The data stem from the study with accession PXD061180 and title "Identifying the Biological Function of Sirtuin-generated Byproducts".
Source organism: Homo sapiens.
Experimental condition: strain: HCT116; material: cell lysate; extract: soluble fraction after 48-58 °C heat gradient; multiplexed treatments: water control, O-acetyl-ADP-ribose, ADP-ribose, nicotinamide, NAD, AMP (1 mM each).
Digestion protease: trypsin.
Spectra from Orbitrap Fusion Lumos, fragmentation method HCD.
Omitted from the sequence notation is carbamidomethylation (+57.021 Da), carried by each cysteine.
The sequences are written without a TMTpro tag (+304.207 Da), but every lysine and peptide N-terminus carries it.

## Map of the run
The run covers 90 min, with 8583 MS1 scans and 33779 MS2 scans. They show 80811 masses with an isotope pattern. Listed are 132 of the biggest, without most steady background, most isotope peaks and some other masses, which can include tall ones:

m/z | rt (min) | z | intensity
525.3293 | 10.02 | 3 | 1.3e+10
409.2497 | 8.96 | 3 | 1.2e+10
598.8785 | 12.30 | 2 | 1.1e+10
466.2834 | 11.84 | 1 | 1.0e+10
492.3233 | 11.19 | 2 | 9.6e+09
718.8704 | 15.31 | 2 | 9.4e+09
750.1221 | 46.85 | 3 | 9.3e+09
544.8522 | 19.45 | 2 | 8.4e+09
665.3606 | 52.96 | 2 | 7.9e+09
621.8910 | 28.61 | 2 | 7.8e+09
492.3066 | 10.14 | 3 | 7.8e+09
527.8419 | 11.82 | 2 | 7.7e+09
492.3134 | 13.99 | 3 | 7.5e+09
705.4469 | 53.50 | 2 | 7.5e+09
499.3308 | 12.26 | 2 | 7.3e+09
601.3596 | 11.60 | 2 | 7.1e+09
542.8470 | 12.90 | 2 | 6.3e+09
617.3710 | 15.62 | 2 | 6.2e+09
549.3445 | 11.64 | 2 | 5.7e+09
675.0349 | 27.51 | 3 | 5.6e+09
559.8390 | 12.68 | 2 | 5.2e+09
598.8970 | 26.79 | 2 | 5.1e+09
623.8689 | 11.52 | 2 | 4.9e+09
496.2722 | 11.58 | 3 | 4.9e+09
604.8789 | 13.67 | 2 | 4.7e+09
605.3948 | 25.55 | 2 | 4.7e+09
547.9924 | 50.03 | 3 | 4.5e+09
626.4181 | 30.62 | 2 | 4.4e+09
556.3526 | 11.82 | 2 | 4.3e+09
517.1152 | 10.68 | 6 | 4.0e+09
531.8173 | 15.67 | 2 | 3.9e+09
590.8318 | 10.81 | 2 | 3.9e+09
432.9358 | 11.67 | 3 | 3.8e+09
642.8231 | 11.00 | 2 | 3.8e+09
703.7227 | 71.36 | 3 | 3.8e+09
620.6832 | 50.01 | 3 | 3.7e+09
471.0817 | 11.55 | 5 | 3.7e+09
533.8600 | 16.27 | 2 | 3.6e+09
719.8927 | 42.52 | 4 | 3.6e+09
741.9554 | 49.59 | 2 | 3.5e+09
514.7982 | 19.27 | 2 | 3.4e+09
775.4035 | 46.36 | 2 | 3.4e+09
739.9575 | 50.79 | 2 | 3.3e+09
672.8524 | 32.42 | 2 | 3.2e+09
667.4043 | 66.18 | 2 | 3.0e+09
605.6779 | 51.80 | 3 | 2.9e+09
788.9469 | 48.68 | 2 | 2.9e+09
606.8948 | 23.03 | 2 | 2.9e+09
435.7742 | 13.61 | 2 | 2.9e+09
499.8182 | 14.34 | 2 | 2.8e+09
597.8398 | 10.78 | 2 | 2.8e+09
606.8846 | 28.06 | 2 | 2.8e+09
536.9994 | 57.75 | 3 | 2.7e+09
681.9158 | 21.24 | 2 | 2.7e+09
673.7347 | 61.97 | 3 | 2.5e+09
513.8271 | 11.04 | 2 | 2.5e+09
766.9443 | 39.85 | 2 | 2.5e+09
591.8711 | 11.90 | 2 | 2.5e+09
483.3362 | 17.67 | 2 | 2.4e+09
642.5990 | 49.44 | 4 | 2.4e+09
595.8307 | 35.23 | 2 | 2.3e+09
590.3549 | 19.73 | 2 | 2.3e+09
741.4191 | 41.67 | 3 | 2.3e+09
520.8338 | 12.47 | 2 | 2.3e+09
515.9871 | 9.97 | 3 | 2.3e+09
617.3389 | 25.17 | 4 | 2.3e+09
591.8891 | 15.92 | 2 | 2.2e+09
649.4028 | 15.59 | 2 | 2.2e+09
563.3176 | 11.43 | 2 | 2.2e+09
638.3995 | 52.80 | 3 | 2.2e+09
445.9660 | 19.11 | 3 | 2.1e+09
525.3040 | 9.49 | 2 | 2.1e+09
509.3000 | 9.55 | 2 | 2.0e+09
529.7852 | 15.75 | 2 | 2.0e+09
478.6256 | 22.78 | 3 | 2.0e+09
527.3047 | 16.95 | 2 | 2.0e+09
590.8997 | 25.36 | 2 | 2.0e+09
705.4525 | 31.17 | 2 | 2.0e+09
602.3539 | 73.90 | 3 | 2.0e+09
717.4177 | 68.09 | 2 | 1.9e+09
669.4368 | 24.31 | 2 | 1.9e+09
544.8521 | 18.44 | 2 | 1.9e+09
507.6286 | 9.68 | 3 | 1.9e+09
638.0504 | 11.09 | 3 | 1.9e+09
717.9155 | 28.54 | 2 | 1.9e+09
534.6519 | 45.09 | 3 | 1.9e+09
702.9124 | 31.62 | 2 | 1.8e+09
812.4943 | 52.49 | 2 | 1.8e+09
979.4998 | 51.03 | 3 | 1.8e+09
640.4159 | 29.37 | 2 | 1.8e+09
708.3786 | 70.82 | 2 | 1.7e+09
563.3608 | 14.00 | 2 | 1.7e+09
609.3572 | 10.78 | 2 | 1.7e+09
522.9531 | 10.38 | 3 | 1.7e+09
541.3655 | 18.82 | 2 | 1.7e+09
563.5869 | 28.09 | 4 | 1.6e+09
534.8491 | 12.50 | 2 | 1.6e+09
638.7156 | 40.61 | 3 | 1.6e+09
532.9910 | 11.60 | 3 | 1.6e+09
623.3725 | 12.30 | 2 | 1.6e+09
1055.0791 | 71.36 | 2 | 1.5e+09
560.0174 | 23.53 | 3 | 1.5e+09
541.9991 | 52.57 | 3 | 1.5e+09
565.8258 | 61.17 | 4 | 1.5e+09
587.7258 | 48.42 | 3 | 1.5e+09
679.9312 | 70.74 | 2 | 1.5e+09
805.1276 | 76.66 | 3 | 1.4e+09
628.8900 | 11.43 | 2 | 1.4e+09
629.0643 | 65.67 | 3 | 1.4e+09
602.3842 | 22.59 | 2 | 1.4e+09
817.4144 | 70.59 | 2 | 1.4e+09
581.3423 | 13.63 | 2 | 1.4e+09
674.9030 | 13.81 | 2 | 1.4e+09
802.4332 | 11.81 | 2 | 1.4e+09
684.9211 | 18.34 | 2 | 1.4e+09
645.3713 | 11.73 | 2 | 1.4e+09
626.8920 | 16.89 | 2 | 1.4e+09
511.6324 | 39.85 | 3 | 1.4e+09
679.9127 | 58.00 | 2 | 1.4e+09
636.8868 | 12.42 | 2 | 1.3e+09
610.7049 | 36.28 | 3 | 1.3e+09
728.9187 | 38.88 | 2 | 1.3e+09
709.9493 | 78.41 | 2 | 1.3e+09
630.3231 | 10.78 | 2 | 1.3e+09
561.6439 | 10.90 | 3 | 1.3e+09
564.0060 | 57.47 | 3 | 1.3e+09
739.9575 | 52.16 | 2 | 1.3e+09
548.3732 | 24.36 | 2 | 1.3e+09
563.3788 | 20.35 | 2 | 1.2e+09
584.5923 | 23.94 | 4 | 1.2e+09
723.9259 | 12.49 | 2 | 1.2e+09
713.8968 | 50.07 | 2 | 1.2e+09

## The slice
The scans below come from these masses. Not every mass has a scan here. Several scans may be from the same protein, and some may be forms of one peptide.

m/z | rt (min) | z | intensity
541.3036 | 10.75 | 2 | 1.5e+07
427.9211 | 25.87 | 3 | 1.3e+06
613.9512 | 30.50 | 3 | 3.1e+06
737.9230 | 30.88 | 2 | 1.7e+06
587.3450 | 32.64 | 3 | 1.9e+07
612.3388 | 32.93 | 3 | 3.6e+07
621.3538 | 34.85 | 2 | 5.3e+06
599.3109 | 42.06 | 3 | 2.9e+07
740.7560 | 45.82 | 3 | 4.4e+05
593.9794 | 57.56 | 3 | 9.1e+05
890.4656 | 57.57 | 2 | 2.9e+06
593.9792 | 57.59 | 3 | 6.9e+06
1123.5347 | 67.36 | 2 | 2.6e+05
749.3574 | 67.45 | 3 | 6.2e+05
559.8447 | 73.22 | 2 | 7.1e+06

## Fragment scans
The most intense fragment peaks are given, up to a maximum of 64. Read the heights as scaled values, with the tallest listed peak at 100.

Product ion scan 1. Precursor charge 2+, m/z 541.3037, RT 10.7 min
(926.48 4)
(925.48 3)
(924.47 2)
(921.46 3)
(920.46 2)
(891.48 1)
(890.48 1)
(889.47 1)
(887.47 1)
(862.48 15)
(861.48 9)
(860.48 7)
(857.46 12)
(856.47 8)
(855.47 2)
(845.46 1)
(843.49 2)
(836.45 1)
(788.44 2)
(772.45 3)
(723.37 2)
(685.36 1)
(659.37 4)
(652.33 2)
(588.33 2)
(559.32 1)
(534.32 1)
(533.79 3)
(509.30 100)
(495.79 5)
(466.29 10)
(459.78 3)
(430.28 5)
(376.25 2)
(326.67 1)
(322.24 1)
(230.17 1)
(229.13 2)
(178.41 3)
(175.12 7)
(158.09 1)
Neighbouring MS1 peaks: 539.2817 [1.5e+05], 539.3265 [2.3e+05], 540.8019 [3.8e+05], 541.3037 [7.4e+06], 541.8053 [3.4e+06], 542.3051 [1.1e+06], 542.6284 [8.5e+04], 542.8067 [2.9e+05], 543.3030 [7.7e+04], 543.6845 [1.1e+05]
Match: AM[Oxidation]EALAR - probable
From: Probable ATP-dependent RNA helicase DDX46 (DDX46, Q7L014)
Annotated peaks:
  175.12 y1+
  430.28 y4+
  559.32 y5+
  376.25 b1+
  652.33 b3+
  723.37 b4+
  836.45 b5+
  158.09 y1-NH3+
  229.13 y2-NH3+
  588.33 b3-CH4SO+
  659.37 b4-CH4SO+
  772.45 b5-CH4SO+
  843.49 b6-CH4SO+
  889.47 b6-H2O+
  509.30 precursor-CH4SO++
  890.48 b6-H2O+ iso1
  891.48 b6-H2O+ iso2

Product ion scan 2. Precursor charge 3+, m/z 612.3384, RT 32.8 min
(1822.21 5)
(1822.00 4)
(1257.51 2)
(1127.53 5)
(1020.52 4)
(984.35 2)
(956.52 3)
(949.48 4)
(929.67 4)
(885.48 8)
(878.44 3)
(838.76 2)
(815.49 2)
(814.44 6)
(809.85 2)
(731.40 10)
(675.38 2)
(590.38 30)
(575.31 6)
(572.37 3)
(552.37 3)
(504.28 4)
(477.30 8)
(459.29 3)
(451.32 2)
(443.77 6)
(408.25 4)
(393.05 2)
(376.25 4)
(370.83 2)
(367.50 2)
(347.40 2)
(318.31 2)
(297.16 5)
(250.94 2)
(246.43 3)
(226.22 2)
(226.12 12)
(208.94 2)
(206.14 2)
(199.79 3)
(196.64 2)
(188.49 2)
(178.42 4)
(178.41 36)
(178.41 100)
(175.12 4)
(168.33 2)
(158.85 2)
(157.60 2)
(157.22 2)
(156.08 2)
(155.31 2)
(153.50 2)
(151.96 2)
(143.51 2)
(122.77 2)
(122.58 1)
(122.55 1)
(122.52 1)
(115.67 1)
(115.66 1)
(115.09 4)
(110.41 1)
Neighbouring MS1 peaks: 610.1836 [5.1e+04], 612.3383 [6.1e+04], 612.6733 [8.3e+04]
Match: ATLPQAAM[Oxidation]GVATVER - secure
From: Kelch domain-containing protein 8B (KLHDC8B, Q8IXV7)
Annotated peaks:
  175.12 y1+
  504.28 y4+
  575.31 y5+
  731.40 y7+
  878.44 y8+
  949.48 y9+
  1020.52 y10+
  376.25 b1+
  477.30 b2+
  590.38 b3+
  815.49 b5+
  814.44 y8-CH4SO+
  885.48 y9-CH4SO+
  956.52 y10-CH4SO+
  459.29 b2-H2O+
  572.37 b3-H2O+
  297.16 int. PQA

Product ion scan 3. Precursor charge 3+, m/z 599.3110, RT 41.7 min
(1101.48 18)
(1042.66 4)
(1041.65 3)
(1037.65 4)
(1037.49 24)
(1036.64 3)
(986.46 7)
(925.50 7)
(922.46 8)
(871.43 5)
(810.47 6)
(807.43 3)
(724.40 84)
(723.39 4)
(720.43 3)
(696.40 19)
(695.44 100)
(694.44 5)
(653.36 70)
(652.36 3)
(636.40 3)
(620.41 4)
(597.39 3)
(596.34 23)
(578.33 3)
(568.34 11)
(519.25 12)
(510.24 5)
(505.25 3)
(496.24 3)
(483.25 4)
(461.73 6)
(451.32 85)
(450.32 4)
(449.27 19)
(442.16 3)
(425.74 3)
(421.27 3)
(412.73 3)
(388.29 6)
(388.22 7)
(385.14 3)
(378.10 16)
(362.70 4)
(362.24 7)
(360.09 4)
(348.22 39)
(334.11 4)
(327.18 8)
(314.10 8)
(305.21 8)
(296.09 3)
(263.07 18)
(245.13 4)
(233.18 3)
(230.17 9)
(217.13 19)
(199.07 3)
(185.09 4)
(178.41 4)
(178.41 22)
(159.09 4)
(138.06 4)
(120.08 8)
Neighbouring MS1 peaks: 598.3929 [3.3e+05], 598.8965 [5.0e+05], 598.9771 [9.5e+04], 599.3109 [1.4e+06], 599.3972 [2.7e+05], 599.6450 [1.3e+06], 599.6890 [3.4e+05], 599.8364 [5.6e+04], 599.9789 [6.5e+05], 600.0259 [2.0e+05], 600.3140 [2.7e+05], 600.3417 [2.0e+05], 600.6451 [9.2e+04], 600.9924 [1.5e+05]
Match: GSFGAM[Oxidation]DDPFK - secure
From: Epidermal growth factor receptor substrate 15-like 1 (EPS15L1, Q9UBC2)
Annotated peaks:
  451.32 y1+
  695.44 y3+
  348.22 y3++
  810.47 y4+
  925.50 y5+
  362.24 b1+
  449.27 b2+
  596.34 b3+
  653.36 b4+
  724.40 b5+
  871.43 b6+
  986.46 b7+
  1101.48 b8+
  578.33 b3-H2O+
  807.43 b6-CH4SO+
  922.46 b7-CH4SO+
  1037.49 b8-CH4SO+
  421.27 a2+
  568.34 a3+
  696.40 a5+
  217.13 int. PF-CO
  245.13 int. PF
  263.07 int. M[Oxidation]D
  334.11 int. AM[Oxidation]D
  378.10 int. M[Oxidation]DD
  120.08 F immonium
  305.21 tag ion

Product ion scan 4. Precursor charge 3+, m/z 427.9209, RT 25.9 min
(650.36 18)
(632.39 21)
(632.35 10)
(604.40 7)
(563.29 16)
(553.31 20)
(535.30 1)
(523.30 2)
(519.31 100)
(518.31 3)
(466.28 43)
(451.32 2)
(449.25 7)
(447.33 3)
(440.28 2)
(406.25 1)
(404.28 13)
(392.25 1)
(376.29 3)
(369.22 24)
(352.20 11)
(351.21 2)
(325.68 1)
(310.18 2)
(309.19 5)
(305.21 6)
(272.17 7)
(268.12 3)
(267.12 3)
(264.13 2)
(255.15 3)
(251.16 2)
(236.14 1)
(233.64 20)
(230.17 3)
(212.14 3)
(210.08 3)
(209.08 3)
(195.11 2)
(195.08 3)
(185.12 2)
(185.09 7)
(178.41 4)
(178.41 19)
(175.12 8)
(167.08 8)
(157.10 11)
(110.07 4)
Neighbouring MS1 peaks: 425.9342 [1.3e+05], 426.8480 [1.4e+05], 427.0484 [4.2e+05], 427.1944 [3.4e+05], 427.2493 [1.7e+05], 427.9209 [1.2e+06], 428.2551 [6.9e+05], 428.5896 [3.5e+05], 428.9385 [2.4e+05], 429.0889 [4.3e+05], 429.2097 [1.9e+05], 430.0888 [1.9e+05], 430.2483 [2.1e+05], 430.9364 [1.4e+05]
Match: VDIPSPPPR - secure
From: Kelch domain-containing protein 4 (KLHDC4, Q8TBB5)
Annotated peaks:
  175.12 y1+
  272.17 y2+
  369.22 y3+
  185.12 y3++
  466.28 y4+
  233.64 y4++
  553.31 y5+
  650.36 y6+
  325.68 y6++
  404.28 b1+
  519.31 b2+
  632.39 b3+
  255.15 y2-NH3+
  351.21 y3-H2O+
  352.20 y3-NH3+
  449.25 y4-NH3+
  535.30 y5-H2O+
  632.35 y6-H2O+
  376.29 a1+
  604.40 a3+
  157.10 int. PS-CO
  167.08 int. PS-H2O
  185.09 int. PS
  195.11 int. PP
  305.21 tag ion

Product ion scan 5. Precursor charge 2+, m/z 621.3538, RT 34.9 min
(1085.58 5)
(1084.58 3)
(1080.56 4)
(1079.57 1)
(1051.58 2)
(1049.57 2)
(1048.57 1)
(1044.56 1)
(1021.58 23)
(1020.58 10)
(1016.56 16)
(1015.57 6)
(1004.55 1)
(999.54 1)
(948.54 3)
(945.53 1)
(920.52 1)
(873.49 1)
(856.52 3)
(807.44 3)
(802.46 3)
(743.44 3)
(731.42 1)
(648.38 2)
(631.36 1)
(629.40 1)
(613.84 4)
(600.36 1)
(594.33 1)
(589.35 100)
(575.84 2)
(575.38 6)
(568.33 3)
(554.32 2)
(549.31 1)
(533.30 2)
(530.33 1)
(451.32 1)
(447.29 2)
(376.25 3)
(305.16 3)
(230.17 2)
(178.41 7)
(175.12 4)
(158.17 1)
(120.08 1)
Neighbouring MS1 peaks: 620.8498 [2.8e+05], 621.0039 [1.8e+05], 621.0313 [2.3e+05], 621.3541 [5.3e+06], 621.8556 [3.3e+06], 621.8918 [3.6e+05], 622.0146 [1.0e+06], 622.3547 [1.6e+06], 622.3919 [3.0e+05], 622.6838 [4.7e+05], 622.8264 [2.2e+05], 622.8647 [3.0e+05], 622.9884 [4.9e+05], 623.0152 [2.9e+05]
Match: AAM[Oxidation]VGGLFR - probable
From: GDP-L-fucose synthase (GFUS, Q13630)
Annotated peaks:
  175.12 y1+
  549.31 y5+
  648.38 y6+
  376.25 b1+
  447.29 b2+
  594.33 b3+
  807.44 b6+
  920.52 b7+
  305.16 y2-NH3+
  631.36 y6-NH3+
  731.42 y7-CH4SO+
  802.46 y8-CH4SO+
  530.33 b3-CH4SO+
  629.40 b4-CH4SO+
  743.44 b6-CH4SO+
  856.52 b7-CH4SO+
  1049.57 b8-H2O+
  589.35 precursor-CH4SO++
  120.08 F immonium

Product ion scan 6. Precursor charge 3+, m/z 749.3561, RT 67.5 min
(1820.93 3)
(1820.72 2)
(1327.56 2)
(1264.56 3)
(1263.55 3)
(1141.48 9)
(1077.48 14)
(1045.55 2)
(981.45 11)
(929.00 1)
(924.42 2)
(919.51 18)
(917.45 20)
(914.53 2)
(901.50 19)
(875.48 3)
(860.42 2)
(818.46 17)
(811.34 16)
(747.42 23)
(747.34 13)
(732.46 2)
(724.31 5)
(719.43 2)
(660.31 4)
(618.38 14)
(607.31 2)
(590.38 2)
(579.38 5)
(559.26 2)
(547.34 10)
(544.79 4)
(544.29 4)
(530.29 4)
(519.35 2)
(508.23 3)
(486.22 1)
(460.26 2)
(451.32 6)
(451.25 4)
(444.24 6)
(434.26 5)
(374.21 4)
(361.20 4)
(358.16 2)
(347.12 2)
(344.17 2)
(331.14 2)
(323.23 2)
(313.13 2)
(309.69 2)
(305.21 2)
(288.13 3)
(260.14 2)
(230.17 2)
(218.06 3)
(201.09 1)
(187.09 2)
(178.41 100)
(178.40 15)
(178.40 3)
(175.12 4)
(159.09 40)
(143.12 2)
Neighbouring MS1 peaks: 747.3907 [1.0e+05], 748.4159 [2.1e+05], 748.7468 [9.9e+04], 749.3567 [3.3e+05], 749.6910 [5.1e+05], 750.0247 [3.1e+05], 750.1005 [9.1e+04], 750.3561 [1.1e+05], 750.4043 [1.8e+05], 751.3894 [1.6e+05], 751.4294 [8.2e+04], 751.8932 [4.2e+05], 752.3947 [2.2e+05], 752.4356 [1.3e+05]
Match: ELAEATWCGISTDM[Oxidation]WR - secure
From: E3 SUMO-protein ligase ZBED1 (ZBED1, O96006)
Annotated peaks:
  175.12 y1+
  361.20 y2+
  508.23 y3+
  724.31 y5+
  811.34 y6+
  924.42 y7+
  981.45 y8+
  1141.48 y9+
  1327.56 y10+
  434.26 b1+
  547.34 b2+
  618.38 b3+
  747.42 b4+
  818.46 b5+
  919.51 b6+
  344.17 y2-NH3+
  444.24 y3-CH4SO+
  559.26 y4-CH4SO+
  660.31 y5-CH4SO+
  747.34 y6-CH4SO+
  860.42 y7-CH4SO+
  917.45 y8-CH4SO+
  1077.48 y9-CH4SO+
  1263.55 y10-CH4SO+
  901.50 b6-H2O+
  519.35 a2+
  590.38 a3+
  719.43 a4+
  201.09 int. AE
  218.06 int. CG
  260.14 int. TW-CO
  288.13 int. TW
  331.14 int. CGI
  347.12 int. WC
  159.09 W immonium
  305.21 tag ion
  1264.56 y10-CH4SO+ iso1

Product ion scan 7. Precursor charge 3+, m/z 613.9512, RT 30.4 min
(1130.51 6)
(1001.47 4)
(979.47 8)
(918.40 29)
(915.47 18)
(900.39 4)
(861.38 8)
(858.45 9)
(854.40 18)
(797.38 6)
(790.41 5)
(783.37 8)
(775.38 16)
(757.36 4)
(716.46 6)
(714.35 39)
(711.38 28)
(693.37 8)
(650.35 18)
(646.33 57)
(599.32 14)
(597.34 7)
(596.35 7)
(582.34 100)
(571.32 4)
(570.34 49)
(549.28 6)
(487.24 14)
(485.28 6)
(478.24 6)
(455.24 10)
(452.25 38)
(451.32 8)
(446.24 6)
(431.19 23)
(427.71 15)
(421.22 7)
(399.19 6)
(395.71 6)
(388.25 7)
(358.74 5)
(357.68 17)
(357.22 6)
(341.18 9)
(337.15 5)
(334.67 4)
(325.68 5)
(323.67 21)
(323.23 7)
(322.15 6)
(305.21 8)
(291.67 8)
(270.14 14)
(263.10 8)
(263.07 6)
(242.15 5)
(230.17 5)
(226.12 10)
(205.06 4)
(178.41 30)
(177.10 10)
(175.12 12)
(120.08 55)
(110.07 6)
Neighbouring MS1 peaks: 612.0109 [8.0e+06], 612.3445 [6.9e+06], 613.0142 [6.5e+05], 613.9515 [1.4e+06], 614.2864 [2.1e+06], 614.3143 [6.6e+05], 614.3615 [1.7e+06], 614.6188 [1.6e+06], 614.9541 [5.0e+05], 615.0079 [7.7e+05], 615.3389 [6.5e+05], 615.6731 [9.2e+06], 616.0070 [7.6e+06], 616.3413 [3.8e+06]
Match: M[Dioxidation]FDMGFEPQVM[Oxidation]R - uncertain; or MFDM[Dioxidation]GFEPQVM[Oxidation]R - outside chance
From: Probable ATP-dependent RNA helicase DDX46 (DDX46, Q7L014)
Annotated peaks (best match):
  175.12 y1+
  322.15 y2+
  421.22 y3+
  549.28 y4+
  646.33 y5+
  323.67 y5++
  775.38 y6+
  979.47 y8+
  861.38 b4+
  918.40 b5+
  357.22 y3-CH4SO+
  485.28 y4-CH4SO+
  582.34 y5-CH4SO+
  291.67 y5-CH4SO++
  711.38 y6-CH4SO+
  757.36 y6-H2O+
  858.45 y7-CH4SO+
  915.47 y8-CH4SO+
  900.39 b5-H2O+
  431.19 int. GFEP
  120.08 F immonium
  305.21 tag ion

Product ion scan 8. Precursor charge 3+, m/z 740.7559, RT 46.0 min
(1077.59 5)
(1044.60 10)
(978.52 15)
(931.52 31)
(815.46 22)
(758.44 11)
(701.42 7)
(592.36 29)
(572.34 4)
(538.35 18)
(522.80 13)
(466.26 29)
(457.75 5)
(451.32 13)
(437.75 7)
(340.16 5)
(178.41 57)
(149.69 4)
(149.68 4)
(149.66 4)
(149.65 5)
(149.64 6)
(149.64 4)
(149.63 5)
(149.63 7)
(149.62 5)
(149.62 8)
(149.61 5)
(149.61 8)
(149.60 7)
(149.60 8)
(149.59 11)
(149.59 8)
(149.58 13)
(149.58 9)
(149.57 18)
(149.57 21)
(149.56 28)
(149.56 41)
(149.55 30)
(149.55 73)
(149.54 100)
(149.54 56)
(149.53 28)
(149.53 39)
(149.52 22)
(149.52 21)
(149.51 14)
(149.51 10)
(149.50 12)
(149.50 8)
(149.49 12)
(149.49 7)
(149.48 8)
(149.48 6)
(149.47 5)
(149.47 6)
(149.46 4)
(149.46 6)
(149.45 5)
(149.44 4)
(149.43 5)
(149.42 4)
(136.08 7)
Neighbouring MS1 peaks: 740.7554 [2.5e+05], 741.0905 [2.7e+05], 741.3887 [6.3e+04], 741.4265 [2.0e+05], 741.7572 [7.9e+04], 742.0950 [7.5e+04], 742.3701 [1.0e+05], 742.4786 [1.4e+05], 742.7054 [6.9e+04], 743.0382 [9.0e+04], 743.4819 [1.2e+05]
Match: SVTPQGGIVVYGGYSK - secure
From: Kelch domain-containing protein 4 (KLHDC4, Q8TBB5)
Annotated peaks:
  451.32 y1+
  538.35 y2+
  701.42 y3+
  758.44 y4+
  815.46 y5+
  978.52 y6+
  1077.59 y7+
  592.36 b3+
  931.52 b7+
  1044.60 b8+
  136.08 Y immonium

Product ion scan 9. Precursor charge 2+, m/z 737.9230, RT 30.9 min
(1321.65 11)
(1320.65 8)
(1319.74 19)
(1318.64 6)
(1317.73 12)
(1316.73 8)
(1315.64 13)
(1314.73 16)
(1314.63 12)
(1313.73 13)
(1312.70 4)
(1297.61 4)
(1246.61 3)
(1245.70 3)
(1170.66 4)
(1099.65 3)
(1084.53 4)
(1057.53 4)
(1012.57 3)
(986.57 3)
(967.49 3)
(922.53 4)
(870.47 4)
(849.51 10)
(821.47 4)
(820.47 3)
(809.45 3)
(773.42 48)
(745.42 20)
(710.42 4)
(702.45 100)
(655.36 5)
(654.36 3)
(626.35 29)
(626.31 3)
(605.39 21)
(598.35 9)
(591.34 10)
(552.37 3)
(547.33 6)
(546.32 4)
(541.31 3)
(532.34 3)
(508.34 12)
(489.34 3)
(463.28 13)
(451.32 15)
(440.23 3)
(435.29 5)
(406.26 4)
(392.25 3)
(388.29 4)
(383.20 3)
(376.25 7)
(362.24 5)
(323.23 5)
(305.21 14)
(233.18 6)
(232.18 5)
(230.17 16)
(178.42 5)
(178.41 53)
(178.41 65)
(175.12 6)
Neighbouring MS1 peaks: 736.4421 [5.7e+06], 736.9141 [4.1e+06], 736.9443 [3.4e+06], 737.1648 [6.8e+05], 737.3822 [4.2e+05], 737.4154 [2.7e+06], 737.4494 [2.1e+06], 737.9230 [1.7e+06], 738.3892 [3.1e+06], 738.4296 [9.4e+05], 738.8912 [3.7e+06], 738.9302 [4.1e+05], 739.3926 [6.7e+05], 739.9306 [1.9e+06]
Match: GTYFPPGK - probable
From: Probable ATP-dependent RNA helicase DDX46 (DDX46, Q7L014)
Annotated peaks:
  451.32 y1+
  508.34 y2+
  605.39 y3+
  702.45 y4+
  849.51 y5+
  1012.57 y6+
  362.24 b1+
  463.28 b2+
  626.35 b3+
  773.42 b4+
  870.47 b5+
  435.29 a2+
  598.35 a3+
  745.42 a4+
  305.21 tag ion

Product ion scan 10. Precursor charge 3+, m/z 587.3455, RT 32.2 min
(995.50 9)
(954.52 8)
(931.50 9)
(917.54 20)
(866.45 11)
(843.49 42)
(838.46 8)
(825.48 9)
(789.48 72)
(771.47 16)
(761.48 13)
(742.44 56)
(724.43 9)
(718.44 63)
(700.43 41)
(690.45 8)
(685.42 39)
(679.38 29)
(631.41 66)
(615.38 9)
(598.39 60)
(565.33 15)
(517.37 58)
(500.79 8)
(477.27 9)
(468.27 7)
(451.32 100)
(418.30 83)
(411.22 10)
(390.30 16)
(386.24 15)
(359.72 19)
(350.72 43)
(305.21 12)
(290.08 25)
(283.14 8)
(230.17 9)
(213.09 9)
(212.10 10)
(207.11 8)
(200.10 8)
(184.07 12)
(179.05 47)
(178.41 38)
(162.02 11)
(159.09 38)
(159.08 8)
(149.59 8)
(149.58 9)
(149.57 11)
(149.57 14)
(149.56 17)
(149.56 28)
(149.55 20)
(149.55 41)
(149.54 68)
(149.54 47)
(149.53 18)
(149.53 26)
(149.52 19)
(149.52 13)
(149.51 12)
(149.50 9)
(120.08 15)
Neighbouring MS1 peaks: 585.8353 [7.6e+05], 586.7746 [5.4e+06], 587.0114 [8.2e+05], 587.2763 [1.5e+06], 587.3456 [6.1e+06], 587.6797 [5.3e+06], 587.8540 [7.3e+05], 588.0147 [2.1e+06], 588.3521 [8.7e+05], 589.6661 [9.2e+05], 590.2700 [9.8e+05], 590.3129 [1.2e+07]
Match: IVNSAQTGSFK - secure
From: ATP synthase F(0) complex subunit g, mitochondrial (ATP5MG, O75964)
Annotated peaks:
  451.32 y1+
  598.39 y2+
  685.42 y3+
  742.44 y4+
  843.49 y5+
  418.30 b1+
  517.37 b2+
  631.41 b3+
  718.44 b4+
  789.48 b5+
  917.54 b6+
  724.43 y4-H2O+
  825.48 y5-H2O+
  954.52 y6-NH3+
  477.27 y6-H2O++
  700.43 b4-H2O+
  771.47 b5-H2O+
  390.30 a1+
  690.45 a4+
  761.48 a5+
  159.08 int. SA
  200.10 int. AQ
  120.08 F immonium
  305.21 tag ion

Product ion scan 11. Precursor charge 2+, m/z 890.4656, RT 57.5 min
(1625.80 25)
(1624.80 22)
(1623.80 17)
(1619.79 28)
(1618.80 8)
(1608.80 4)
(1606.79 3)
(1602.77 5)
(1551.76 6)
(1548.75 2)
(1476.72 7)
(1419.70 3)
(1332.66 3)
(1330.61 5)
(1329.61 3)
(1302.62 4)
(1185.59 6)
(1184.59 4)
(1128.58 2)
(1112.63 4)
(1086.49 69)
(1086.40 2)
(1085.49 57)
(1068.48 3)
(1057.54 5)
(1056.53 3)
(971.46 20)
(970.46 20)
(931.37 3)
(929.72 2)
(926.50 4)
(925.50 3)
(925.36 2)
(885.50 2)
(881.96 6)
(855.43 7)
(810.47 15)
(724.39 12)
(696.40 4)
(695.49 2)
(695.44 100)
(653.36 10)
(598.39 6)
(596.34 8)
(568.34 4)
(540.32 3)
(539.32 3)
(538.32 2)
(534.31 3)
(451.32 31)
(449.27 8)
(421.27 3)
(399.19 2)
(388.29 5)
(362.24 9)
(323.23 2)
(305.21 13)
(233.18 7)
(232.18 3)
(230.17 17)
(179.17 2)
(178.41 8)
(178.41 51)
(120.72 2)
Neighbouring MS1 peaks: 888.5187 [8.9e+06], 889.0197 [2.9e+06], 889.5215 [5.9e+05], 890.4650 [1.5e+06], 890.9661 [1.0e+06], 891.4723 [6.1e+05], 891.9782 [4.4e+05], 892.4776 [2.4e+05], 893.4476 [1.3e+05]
Compared with scan 3, this peptide measures about 15.99 Da lighter. Shared peaks include scan 3's b2+, b3+, b4+, b5+, y1+, y3+, y4+ and y5+. Moved by the same mass: that scan's b6+ to 855.43, b7+ to 970.46, b8+ to 1085.49.
Match: GSFGAMDDPFK - secure
From: Epidermal growth factor receptor substrate 15-like 1 (EPS15L1, Q9UBC2)
Annotated peaks:
  451.32 y1+
  598.39 y2+
  695.44 y3+
  810.47 y4+
  925.50 y5+
  1056.53 y6+
  1184.59 y8+
  362.24 b1+
  449.27 b2+
  596.34 b3+
  653.36 b4+
  724.39 b5+
  855.43 b6+
  970.46 b7+
  1085.49 b8+
  1329.61 b10+
  421.27 a2+
  568.34 a3+
  696.40 a5+
  305.21 tag ion
  926.50 y5+ iso1
  971.46 b7+ iso1
  1086.49 b8+ iso1

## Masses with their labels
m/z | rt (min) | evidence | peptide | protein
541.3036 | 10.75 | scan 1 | AM[Oxidation]EALAR | DDX46
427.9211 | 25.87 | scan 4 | VDIPSPPPR | KLHDC4
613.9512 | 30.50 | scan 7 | M[Dioxidation]FDMGFEPQVM[Oxidation]R (site uncertain) | DDX46
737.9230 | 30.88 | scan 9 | GTYFPPGK | DDX46
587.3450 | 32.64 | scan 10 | IVNSAQTGSFK | ATP5MG
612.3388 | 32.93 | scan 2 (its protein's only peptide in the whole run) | ATLPQAAM[Oxidation]GVATVER | KLHDC8B (rests on one peptide)
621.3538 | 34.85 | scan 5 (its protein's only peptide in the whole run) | AAM[Oxidation]VGGLFR | GFUS (rests on one peptide)
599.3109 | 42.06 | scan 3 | GSFGAM[Oxidation]DDPFK | EPS15L1
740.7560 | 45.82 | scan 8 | SVTPQGGIVVYGGYSK | KLHDC4
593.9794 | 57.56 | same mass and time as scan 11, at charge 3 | GSFGAMDDPFK | EPS15L1
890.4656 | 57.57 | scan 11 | GSFGAMDDPFK | EPS15L1
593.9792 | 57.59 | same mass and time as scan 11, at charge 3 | GSFGAMDDPFK | EPS15L1
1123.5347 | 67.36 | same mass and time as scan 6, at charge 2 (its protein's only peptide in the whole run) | ELAEATWCGISTDM[Oxidation]WR | ZBED1 (rests on one peptide)
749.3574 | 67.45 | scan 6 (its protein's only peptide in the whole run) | ELAEATWCGISTDM[Oxidation]WR | ZBED1 (rests on one peptide)
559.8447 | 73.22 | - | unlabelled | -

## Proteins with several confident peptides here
- Scans 1, 7 and 9: 3 peptides of Probable ATP-dependent RNA helicase DDX46 (DDX46, Q7L014). These scans cover residues 534-545, 566-572 and 970-977 of its 1031 residues.
- Scans 4 and 8: 2 peptides of Kelch domain-containing protein 4 (KLHDC4, Q8TBB5). These scans cover residues 110-118 and 237-252 of its 520 residues.